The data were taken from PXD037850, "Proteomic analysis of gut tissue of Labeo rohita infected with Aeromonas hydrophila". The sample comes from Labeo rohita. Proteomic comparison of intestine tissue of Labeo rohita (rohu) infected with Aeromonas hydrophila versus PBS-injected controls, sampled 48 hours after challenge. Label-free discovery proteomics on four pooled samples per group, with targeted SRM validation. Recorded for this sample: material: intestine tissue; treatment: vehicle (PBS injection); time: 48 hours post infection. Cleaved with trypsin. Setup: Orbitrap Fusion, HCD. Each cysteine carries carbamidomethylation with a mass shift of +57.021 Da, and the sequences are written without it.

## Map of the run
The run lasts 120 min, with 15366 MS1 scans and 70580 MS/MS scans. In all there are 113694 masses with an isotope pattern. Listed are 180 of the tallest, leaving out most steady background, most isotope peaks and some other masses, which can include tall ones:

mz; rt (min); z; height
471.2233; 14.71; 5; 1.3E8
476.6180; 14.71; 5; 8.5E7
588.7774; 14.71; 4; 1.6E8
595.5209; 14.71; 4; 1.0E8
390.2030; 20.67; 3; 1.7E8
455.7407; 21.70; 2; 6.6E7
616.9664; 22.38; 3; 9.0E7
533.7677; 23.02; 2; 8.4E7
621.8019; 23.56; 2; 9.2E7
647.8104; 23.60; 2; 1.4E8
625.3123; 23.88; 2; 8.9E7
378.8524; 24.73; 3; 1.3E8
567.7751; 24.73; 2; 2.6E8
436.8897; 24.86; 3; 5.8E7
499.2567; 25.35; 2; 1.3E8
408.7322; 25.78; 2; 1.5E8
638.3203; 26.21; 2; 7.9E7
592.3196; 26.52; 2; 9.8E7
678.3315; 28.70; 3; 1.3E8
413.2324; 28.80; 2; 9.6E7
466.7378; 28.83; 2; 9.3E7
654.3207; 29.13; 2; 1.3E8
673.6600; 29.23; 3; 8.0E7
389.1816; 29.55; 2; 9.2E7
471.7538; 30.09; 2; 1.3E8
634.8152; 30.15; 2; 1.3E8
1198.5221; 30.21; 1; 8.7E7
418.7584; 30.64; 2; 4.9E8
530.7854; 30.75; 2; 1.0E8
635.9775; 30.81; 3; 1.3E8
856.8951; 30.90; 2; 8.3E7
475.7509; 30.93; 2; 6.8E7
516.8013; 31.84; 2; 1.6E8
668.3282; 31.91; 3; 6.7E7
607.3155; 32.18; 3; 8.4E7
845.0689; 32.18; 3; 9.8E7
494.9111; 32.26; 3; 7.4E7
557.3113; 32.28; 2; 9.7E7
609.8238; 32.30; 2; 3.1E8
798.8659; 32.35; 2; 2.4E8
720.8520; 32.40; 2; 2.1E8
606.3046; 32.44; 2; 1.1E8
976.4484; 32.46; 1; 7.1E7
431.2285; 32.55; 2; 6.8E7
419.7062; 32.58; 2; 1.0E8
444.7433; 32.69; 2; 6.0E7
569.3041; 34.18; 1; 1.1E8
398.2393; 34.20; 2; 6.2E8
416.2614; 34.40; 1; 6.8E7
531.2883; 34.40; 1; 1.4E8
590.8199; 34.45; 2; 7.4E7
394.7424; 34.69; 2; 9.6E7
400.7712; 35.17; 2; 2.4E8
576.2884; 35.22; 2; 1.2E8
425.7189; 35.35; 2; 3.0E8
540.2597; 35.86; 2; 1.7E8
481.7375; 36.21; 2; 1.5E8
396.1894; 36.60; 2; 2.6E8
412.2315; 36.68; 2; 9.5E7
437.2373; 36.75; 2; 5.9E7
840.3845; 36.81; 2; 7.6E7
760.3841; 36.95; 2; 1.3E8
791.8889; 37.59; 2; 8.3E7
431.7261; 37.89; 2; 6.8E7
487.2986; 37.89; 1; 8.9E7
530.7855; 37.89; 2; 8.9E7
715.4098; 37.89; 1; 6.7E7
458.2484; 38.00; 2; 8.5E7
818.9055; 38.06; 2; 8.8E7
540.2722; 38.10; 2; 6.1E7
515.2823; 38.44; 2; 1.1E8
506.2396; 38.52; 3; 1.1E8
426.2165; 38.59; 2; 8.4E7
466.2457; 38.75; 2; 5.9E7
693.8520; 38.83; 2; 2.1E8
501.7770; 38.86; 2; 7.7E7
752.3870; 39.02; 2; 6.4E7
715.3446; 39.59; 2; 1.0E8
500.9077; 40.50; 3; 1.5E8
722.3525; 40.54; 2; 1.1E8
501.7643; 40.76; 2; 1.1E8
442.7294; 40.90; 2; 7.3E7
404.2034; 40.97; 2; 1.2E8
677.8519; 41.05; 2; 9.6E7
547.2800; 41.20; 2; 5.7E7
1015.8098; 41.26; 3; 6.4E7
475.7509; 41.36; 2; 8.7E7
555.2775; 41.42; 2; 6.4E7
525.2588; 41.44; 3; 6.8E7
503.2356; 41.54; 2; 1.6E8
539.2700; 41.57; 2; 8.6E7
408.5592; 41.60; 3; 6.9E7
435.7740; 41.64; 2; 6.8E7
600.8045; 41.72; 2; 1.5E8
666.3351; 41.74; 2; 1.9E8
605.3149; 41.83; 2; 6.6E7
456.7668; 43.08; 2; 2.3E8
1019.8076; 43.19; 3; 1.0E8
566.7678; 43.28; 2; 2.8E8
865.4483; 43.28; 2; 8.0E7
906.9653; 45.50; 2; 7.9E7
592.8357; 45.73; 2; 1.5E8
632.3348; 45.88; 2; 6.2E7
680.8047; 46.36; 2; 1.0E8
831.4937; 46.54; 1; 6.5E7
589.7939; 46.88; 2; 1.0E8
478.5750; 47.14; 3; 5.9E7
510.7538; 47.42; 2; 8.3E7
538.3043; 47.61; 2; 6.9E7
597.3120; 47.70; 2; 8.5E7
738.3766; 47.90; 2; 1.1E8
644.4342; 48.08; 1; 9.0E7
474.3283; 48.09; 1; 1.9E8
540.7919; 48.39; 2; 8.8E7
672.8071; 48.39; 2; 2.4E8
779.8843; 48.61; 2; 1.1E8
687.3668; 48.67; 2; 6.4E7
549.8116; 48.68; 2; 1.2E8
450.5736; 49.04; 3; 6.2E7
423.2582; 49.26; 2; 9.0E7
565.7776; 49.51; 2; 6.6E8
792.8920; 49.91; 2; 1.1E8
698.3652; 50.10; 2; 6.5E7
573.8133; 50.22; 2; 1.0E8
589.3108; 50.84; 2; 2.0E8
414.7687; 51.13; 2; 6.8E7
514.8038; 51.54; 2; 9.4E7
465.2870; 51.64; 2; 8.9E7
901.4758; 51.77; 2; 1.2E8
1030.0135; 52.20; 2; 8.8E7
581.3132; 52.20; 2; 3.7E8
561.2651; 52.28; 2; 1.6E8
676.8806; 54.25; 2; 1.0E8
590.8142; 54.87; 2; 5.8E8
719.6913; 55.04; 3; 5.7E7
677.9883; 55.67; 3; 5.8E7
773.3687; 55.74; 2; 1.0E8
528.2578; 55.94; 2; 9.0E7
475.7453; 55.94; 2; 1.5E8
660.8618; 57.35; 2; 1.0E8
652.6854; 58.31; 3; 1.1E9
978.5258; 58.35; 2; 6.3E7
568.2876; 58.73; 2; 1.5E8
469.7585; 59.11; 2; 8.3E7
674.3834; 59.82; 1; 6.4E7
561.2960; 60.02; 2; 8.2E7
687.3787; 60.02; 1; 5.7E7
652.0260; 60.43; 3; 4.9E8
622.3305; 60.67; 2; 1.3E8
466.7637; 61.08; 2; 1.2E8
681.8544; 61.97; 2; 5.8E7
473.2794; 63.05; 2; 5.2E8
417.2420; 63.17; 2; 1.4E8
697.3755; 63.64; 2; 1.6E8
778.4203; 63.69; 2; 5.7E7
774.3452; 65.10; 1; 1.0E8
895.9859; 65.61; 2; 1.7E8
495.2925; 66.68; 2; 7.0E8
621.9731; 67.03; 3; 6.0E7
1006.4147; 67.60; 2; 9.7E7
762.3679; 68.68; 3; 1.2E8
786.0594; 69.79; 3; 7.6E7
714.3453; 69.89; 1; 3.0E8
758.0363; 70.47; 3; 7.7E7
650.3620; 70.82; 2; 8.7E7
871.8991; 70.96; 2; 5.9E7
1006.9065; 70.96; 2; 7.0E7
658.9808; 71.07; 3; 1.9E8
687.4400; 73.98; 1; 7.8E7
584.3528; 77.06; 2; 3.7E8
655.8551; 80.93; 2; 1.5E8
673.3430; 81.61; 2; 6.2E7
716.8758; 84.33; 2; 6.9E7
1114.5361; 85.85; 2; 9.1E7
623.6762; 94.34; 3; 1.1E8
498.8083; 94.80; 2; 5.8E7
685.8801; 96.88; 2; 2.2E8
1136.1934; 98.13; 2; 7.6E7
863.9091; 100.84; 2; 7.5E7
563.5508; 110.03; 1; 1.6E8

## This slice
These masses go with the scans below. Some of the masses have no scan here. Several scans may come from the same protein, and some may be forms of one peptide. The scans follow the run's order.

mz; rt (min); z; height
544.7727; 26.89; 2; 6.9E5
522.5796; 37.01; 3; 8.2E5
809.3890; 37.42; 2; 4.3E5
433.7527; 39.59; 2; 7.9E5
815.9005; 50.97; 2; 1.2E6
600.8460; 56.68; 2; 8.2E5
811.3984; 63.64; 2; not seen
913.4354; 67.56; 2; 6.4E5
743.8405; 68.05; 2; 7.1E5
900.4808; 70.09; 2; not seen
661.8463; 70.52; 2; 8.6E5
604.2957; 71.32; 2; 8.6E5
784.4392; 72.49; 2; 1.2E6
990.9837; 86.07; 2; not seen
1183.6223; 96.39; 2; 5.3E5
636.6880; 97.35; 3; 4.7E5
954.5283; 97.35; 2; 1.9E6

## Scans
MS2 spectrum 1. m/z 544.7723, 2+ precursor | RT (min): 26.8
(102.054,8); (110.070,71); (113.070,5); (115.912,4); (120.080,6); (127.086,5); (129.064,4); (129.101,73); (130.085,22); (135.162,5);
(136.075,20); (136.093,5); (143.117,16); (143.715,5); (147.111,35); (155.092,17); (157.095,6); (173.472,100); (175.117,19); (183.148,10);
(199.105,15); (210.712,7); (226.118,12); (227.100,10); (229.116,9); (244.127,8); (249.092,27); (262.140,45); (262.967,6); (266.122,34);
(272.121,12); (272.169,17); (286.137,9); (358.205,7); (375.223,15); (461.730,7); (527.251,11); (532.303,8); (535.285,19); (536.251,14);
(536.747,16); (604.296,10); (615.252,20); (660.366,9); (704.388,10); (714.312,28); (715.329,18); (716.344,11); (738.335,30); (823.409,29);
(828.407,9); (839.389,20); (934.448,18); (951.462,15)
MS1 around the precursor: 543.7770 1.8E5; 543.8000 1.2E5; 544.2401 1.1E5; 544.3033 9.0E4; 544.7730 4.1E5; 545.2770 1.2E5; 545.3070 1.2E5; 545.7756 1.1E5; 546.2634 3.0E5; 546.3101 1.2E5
Top hit: HQYEGVIDK
Probability correct: 0.99
What each peak is: 102.05: immonium E; 110.07: immonium H; 129.10: y1-H2O; 130.09: y1-NH3; 136.08: immonium Y; 147.11: y1; 244.13: y2-H2O; 249.09: b2-NH3; 262.14: y2; 266.12: b2; 286.14: int. EGV; 375.22: y3; 536.25: parent-NH3(2+); 536.75: parent-NH3(2+) isotope; 615.25: b5; 660.37: y6; 714.31: b6; 823.41: y7; 934.45: y8-NH3; 951.46: y8

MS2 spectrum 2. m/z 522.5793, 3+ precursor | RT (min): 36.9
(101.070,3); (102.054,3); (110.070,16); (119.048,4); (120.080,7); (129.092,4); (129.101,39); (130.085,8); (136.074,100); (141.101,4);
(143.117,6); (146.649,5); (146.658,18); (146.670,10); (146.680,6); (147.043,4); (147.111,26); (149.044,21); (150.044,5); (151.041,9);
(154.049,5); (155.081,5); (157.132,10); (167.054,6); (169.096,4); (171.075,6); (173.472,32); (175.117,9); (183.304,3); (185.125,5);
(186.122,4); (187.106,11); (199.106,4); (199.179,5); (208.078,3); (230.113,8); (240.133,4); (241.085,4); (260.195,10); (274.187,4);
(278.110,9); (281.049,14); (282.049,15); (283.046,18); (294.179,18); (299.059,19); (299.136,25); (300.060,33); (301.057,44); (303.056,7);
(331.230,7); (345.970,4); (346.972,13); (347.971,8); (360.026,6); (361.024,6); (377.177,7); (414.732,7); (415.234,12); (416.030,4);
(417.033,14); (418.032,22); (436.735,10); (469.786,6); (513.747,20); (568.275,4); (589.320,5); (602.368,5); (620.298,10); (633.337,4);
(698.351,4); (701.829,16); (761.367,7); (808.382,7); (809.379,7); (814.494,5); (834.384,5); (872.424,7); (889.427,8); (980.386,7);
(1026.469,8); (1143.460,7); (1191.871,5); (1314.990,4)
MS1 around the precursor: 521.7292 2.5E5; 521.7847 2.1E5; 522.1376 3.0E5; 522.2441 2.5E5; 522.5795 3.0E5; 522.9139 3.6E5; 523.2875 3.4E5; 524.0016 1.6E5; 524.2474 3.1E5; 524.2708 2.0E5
Top hit: YYNVHQGDEEALK
Probability correct: 0.99
What each peak is: 101.07: immonium Q; 102.05: immonium E; 110.07: immonium H; 129.10: y1-H2O; 130.09: y1-NH3; 136.07: immonium Y; 147.11: y1; 260.20: y2; 299.14: a2; 331.23: y3; 377.18: int. YNV; 513.75: y9(2+); 589.32: y5; 620.30: y11(2+); 701.83: y12(2+); 761.37: y7; 889.43: y8; 1026.47: y9

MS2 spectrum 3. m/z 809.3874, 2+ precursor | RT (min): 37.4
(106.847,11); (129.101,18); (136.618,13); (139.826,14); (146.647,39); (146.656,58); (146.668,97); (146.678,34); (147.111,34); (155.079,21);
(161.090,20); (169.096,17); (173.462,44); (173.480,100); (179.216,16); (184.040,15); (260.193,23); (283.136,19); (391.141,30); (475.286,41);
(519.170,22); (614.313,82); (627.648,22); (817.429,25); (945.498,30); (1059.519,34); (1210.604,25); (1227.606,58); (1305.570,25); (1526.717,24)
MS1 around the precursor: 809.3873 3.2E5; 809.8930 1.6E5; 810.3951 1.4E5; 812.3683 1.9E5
Top hit: TSDSPANQQDVSQLK
Probability correct: 0.90
What each peak is: 129.10: y1-H2O; 147.11: y1; 161.09: a2; 260.19: y2; 283.14: int. PAN; 391.14: b4; 475.29: y4; 614.31: y11(2+); 817.43: y7; 945.50: y8; 1059.52: y9; 1210.60: y11-NH3; 1227.61: y11

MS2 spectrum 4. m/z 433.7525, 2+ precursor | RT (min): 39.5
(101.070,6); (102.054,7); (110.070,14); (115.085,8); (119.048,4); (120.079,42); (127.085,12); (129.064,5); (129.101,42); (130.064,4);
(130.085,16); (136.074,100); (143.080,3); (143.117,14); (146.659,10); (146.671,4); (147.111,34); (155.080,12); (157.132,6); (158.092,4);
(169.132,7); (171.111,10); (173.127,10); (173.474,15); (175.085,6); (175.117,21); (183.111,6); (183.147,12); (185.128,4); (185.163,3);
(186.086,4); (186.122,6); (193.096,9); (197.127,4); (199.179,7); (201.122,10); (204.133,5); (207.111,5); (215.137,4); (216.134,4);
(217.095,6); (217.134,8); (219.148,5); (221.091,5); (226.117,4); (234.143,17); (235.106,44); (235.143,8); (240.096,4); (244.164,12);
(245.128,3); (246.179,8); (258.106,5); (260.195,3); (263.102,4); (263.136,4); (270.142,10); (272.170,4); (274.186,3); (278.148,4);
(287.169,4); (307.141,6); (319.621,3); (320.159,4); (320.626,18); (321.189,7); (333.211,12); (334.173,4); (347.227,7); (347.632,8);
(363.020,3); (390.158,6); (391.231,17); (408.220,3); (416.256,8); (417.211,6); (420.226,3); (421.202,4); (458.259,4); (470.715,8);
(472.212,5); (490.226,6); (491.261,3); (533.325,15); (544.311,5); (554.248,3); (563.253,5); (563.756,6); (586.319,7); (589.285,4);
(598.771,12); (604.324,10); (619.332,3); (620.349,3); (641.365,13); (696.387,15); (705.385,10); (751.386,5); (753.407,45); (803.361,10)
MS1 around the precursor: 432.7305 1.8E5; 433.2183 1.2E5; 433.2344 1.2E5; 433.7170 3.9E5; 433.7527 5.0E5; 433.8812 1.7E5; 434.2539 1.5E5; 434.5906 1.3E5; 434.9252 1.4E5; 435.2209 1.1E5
Top hit: LGYVTSVK
Probability correct: 0.99
What each peak is: 129.10: y1-H2O; 130.09: y1-NH3; 136.07: immonium Y; 143.12: a2; 147.11: y1; 171.11: b2; 246.18: y2; 320.16: int. GYV; 333.21: y3; 334.17: b3; 421.20: int. GYVT; 533.33: y5; 696.39: y6; 753.41: y7

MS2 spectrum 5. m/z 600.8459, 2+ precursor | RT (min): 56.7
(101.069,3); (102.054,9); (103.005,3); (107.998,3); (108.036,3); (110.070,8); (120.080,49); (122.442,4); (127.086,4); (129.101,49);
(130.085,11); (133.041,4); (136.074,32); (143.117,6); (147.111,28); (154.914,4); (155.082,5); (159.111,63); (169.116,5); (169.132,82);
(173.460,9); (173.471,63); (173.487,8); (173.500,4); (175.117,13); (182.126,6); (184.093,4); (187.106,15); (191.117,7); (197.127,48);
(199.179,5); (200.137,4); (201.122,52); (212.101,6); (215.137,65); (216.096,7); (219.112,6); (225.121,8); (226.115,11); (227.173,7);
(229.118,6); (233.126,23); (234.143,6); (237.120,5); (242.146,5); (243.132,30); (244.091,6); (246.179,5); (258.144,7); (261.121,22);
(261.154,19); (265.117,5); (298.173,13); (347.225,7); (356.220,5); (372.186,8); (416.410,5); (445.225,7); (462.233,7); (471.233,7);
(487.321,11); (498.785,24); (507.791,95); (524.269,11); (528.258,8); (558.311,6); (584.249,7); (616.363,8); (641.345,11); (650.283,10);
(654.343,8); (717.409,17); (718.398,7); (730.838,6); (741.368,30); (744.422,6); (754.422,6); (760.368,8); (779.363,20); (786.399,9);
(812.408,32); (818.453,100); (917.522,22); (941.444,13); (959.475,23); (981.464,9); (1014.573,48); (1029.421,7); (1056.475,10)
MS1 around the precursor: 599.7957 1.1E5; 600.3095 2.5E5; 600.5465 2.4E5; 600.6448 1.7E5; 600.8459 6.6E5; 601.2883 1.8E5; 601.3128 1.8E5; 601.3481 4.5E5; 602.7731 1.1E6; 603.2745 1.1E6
Top hit: SVPVTTELLNK
Probability correct: 0.99
What each peak is: 102.05: immonium E; 129.10: y1-H2O; 130.09: y1-NH3; 147.11: y1; 159.11: a2; 187.11: b2; 261.15: y2; 298.17: int. PVT; 445.23: int. TTEL; 487.32: y4; 498.79: y9-H2O(2+); 507.79: y9(2+); 528.26: int. PVTTE; 616.36: y5; 641.35: int. PVTTEL; 717.41: y6; 818.45: y7; 917.52: y8; 1014.57: y9

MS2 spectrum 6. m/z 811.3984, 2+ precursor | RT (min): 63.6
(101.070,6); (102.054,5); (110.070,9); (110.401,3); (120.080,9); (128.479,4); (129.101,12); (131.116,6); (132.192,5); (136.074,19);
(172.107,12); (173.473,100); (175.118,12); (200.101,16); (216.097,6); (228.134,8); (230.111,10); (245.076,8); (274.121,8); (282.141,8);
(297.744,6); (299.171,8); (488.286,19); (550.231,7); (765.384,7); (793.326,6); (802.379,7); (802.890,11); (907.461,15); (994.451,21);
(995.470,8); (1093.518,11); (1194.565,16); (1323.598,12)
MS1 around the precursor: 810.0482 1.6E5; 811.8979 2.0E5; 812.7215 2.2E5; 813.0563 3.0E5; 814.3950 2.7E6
Top hit: QAVETVNDYNPLMK
Probability correct: 0.99
What each peak is: 101.07: a1; 102.05: immonium E; 129.10: y1-H2O; 136.07: immonium Y; 172.11: a2; 200.10: b2; 282.14: b3-NH3; 299.17: b3; 488.29: y4; 765.38: y6; 802.38: parent-H2O(2+); 994.45: y8; 1093.52: y9; 1194.57: y10; 1323.60: y11

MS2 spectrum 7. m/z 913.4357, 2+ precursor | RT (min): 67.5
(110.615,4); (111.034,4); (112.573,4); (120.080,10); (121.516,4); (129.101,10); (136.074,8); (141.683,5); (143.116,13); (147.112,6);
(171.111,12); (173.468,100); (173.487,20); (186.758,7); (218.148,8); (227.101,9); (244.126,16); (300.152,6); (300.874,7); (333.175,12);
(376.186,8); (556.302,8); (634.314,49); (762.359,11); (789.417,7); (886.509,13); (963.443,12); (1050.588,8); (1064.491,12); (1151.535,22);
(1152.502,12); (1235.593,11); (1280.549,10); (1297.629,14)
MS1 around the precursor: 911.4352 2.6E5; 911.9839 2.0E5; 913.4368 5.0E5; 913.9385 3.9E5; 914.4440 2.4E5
Top hit: VALDFESTSNQPGFDAK
Probability correct: 0.99
What each peak is: 120.08: immonium F; 129.10: y1-H2O; 143.12: a2; 147.11: y1; 171.11: b2; 218.15: y2; 300.15: int. ALD; 333.18: y3; 376.19: int. LDF; 634.31: y6; 762.36: b7; 963.44: y9; 1064.49: b10; 1151.54: y11; 1280.55: y12

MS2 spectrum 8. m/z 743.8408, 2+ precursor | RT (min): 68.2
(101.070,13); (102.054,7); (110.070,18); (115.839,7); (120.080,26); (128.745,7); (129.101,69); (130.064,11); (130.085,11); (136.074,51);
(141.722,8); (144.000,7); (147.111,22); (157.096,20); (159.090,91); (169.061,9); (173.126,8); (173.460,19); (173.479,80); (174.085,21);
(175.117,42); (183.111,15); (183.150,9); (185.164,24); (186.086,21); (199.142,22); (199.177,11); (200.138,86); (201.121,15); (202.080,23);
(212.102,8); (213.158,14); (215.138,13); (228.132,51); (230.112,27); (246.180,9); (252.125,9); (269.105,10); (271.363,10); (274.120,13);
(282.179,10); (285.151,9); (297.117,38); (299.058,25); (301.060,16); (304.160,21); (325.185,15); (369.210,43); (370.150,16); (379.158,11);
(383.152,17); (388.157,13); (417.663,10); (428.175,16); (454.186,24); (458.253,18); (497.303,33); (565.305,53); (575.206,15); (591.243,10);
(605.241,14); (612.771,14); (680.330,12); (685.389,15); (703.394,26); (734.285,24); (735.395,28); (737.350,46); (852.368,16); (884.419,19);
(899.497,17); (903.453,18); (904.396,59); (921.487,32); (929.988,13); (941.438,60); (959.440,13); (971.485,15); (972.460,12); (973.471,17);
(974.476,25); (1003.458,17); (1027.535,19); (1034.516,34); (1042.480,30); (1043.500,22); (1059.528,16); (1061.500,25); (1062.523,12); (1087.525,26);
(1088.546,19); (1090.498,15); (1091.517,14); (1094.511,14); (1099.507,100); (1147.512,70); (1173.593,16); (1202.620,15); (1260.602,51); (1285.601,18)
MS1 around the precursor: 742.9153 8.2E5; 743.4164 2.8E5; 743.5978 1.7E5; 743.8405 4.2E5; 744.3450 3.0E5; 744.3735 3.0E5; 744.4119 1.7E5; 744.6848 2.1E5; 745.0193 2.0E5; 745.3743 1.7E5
Top hit: NSWGTGFGDGGYIR
Probability correct: 0.99
What each peak is: 120.08: immonium F; 136.07: immonium Y; 159.09: immonium W; 174.09: a2; 175.12: y1; 202.08: b2; 370.15: b3-H2O; 388.16: b3; 565.31: y5; 680.33: y6; 737.35: y7; 884.42: y8; 941.44: y9; 1042.48: y10; 1099.51: y11
Probably co-isolated: NILGSVGIEADDER, charge 2, m/z 744.37; its peaks: 228.13: b2; 304.16: y2; 734.29: y6; 904.40: y8; 1003.46: y9; 1090.50: y10; 1147.51: y11; 1260.60: y12

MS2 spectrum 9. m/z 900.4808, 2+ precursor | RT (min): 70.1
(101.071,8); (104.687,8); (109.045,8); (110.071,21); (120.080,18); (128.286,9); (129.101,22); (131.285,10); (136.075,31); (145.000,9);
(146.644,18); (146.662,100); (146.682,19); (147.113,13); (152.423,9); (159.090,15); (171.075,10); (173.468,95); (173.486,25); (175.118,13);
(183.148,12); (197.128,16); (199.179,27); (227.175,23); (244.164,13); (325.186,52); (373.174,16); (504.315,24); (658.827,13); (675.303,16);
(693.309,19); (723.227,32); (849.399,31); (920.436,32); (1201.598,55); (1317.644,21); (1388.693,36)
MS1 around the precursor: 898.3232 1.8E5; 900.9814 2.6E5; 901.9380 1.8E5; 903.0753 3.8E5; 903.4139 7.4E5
Top hit: LILGSDPAIAGVGTASSDR
Probability correct: 0.90
What each peak is: 175.12: y1; 199.18: a2; 227.18: b2; 658.83: y14(2+); 675.30: y7-H2O; 693.31: y7; 849.40: y9; 920.44: y10; 1201.60: y13

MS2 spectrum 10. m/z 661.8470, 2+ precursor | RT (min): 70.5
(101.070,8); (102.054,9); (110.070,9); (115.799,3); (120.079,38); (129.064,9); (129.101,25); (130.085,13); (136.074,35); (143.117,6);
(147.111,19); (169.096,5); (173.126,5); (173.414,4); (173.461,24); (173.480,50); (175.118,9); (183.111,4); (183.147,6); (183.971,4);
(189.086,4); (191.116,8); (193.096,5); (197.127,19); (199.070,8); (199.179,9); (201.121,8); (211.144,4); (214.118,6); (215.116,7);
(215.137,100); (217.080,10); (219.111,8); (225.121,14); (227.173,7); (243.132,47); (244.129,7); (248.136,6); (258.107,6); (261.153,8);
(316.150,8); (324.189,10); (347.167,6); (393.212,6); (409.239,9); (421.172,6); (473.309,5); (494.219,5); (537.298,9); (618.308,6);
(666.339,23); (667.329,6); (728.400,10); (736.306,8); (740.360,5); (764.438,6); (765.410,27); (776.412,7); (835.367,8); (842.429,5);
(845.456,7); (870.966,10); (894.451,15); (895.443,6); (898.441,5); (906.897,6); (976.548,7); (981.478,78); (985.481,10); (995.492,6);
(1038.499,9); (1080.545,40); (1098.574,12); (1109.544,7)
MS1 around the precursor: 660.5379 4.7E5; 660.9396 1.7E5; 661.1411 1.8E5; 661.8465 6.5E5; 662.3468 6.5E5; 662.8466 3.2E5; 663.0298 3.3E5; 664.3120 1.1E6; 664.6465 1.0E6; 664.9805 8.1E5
Top hit: EIVSEVEQYVK
Probability correct: 0.99
What each peak is: 101.07: immonium Q; 102.05: a1; 129.10: y1-H2O; 130.09: y1-NH3; 136.07: immonium Y; 147.11: y1; 189.09: int. SE-CO; 199.07: int. SE-H2O; 215.14: a2; 217.08: int. SE; 225.12: b2-H2O; 243.13: b2; 258.11: int. EQ; 316.15: int. VSE; 324.19: b3-H2O; 409.24: y3; 537.30: y4; 666.34: y5; 765.41: y6; 894.45: y7; 981.48: y8; 1080.55: y9

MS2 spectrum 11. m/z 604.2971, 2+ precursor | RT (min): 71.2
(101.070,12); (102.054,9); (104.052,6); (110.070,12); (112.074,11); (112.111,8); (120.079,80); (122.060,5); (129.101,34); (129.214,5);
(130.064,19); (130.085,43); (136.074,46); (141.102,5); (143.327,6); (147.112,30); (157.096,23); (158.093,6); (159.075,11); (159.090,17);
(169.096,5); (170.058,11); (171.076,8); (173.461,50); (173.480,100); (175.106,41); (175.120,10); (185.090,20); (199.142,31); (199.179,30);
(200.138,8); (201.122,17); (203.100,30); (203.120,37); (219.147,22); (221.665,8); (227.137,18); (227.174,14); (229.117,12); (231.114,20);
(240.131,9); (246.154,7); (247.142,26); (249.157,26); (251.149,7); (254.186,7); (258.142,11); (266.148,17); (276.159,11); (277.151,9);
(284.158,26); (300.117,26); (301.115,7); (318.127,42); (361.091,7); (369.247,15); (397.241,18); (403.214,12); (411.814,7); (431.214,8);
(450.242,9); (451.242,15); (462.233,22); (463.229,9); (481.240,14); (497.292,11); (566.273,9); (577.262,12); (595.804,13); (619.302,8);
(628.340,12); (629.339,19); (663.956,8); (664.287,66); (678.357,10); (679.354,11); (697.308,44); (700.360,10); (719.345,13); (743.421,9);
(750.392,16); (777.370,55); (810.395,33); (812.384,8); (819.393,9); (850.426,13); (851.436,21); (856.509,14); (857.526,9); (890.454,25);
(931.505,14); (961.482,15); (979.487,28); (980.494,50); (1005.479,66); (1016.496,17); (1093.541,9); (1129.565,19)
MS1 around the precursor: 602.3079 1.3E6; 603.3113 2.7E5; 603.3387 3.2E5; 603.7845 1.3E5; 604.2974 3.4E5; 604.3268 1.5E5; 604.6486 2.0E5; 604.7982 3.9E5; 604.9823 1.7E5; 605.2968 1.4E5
Top hit: TTDLLSDWEK
Probability correct: 0.99
What each peak is: 102.05: immonium E; 129.10: y1-H2O; 130.09: y1-NH3; 147.11: y1; 159.09: immonium W; 175.11: a2; 185.09: b2-H2O; 203.10: b2; 258.14: y2-H2O; 300.12: b3-H2O; 318.13: b3; 403.21: a4; 431.21: b4; 462.23: y3; 577.26: y4; 664.29: y5; 777.37: y6; 890.45: y7; 1005.48: y8

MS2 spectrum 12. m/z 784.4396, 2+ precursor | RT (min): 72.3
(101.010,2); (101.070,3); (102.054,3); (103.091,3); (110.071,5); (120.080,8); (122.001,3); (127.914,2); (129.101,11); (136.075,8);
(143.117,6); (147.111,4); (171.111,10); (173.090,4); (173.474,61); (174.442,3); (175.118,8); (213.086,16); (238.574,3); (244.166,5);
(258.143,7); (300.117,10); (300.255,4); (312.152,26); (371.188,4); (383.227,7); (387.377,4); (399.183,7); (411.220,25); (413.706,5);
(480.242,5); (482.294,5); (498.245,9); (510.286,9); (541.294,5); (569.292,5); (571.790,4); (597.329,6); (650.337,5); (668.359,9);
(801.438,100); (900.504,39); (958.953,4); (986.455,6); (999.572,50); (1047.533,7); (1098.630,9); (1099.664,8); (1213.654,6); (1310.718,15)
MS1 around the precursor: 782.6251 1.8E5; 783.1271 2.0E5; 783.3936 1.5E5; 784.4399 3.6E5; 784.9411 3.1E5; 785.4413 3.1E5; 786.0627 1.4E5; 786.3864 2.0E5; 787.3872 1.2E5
Top hit: VASPDVVVPTLDTVR
Probability correct: 0.99
What each peak is: 143.12: a2; 171.11: b2; 175.12: y1; 213.09: int. PD; 258.14: b3; 300.12: int. SPD; 312.15: int. PDV; 399.18: int. SPDV; 411.22: int. PDVV; 510.29: int. PDVVV; 541.29: a6; 569.29: b6; 650.34: b7-H2O; 668.36: b7; 801.44: y7; 900.50: y8; 999.57: y9; 1098.63: y10; 1213.65: y11; 1310.72: y12

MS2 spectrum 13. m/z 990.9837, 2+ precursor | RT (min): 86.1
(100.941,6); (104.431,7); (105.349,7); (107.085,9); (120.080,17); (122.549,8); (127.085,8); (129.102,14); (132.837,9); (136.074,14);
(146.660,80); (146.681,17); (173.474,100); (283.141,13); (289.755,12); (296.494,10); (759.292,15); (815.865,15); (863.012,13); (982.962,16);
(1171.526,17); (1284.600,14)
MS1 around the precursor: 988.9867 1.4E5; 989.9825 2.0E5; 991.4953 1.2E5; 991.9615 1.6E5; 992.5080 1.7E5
Top hit: not identified

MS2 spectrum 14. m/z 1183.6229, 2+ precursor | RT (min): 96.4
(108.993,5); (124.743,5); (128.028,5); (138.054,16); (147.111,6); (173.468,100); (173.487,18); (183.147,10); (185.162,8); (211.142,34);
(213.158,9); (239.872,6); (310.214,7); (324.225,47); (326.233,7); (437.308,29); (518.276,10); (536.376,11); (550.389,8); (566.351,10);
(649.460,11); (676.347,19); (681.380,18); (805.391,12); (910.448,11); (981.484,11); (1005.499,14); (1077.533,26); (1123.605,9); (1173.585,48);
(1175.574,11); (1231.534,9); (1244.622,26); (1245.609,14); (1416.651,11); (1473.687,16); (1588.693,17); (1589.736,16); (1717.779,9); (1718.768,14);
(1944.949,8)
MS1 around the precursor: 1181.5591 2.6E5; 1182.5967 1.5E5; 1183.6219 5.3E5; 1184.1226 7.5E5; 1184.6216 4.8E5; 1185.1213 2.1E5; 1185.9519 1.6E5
Top hit: LVPLLLEDGGDAPASLESALEEK
Probability correct: 0.99
What each peak is: 147.11: y1; 185.16: a2; 213.16: b2; 310.21: b3; 324.23: int. PLL; 437.31: int. PLLL; 518.28: y4; 536.38: b5; 566.35: int. PLLLE; 649.46: b6; 676.35: y6; 681.38: int. PLLLED; 805.39: y7; 1005.50: y9; 1077.53: y21(2+); 1173.59: y11; 1244.62: y12; 1416.65: y14; 1473.69: y15; 1588.69: y16; 1717.78: y17; 1718.77: y17 isotope

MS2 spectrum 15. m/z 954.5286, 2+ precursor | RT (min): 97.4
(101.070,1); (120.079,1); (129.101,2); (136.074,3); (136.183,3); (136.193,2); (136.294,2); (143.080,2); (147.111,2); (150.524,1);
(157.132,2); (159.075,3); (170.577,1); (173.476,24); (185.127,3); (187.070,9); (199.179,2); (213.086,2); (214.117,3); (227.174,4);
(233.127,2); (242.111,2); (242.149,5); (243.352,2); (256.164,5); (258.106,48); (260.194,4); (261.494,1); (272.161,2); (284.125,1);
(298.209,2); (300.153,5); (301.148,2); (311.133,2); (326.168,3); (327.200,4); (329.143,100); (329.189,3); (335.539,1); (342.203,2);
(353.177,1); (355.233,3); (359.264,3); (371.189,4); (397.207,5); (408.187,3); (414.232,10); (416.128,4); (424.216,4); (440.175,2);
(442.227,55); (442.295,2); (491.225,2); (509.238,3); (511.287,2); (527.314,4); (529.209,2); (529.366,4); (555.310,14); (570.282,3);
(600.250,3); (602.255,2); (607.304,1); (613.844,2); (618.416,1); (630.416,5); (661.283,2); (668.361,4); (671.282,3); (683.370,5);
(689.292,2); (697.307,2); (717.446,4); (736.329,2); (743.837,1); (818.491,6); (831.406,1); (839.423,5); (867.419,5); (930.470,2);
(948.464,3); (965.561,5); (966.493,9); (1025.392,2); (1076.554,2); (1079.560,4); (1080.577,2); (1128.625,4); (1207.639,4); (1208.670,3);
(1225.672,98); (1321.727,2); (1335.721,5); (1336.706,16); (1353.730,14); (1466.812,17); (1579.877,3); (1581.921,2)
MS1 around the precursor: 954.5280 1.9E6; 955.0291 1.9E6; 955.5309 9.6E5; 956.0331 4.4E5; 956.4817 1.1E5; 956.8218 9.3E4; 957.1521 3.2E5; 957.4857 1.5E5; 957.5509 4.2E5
Top hit: DAAAILQPYFTSTGLVIK
Probability correct: 0.99
What each peak is: 101.07: immonium Q; 120.08: immonium F; 129.10: y1-H2O; 136.07: immonium Y; 143.08: int. AA; 147.11: y1; 157.13: int. AI-CO; 159.08: a2; 185.13: int. AI; 187.07: b2; 199.18: int. IL-CO; 214.12: int. AAA; 227.17: int. IL; 242.15: int. LQ; 256.16: int. AAI; 258.11: b3; 260.19: y2; 298.21: int. AIL; 301.15: a4; 311.13: b4-H2O; 327.20: int. AAAI; 329.14: b4; 355.23: int. ILQ; 359.26: y3; 408.19: int. PYF; 414.23: a5; 424.22: b5-H2O; 442.23: b5; 509.24: int. PYFT; 527.31: a6; 529.37: y5; 555.31: b6; 630.42: y6; 668.36: y12-H2O(2+); 683.37: b7; 717.45: y7; 818.49: y8; 965.56: y9; 1128.63: y10; 1225.67: y11; 1335.72: y12-H2O; 1336.71: y12-NH3; 1353.73: y12; 1466.81: y13

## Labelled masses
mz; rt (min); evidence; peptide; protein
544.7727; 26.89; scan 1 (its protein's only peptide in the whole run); HQYEGVIDK; Type I cytoskeletal 13-like protein (A0A498LNF1) (rests on one peptide)
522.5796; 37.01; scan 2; YYNVHQGDEEALK; Cathepsin S (A0ABQ8LXM0)
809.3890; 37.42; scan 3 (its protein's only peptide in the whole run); TSDSPANQQDVSQLK; Pyrroline-5-carboxylate reductase 3 (A0ABQ8LNT5) (rests on one peptide)
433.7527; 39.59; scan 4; LGYVTSVK; Cathepsin S (A0ABQ8LXM0)
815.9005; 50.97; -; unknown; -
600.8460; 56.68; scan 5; SVPVTTELLNK; Cytoplasmic dynein 1 heavy chain 1 (A0A498LJD8)
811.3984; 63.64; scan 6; QAVETVNDYNPLMK; Cytoplasmic dynein 1 heavy chain 1 (A0A498LJD8)
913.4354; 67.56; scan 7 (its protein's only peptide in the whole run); VALDFESTSNQPGFDAK; Caspase-3 (A0A498LH31) (rests on one peptide)
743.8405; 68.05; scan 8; NSWGTGFGDGGYIR; Cathepsin S (A0ABQ8LXM0)
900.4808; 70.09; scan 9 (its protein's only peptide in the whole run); LILGSDPAIAGVGTASSDR; Protein PAT1 homolog 1 (A0ABQ8MZ95) (rests on one peptide)
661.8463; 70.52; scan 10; EIVSEVEQYVK; Cytoplasmic dynein 1 heavy chain 1 (A0A498LJD8)
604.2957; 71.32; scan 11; TTDLLSDWEK; Cytoplasmic dynein 1 heavy chain 1 (A0A498LJD8)
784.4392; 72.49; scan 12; VASPDVVVPTLDTVR; Cytoplasmic dynein 1 heavy chain 1 (A0A498LJD8)
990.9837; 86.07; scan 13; unknown; -
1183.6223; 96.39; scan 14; LVPLLLEDGGDAPASLESALEEK; Cytoplasmic dynein 1 heavy chain 1 (A0A498LJD8)
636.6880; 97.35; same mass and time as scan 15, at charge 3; DAAAILQPYFTSTGLVIK; Cytoplasmic dynein 1 heavy chain 1 (A0A498LJD8)
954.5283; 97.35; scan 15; DAAAILQPYFTSTGLVIK; Cytoplasmic dynein 1 heavy chain 1 (A0A498LJD8)

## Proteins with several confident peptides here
- Scans 2, 4 and 8: 3 peptides of Cathepsin S (H4Q32_017505, A0ABQ8LXM0). These scans cover residues 126-133, 869-881 and 940-953 of its 1949 residues.
- Scans 5, 6, 10, 11, 12, 14 and 15: 7 peptides of Cytoplasmic dynein 1 heavy chain 1 (ROHU_035598, A0A498LJD8). These scans cover residues 36-58, 323-336, 1029-1039, 1241-1250, 1980-1990, 2404-2421 and 2548-2562 of its 3352 residues.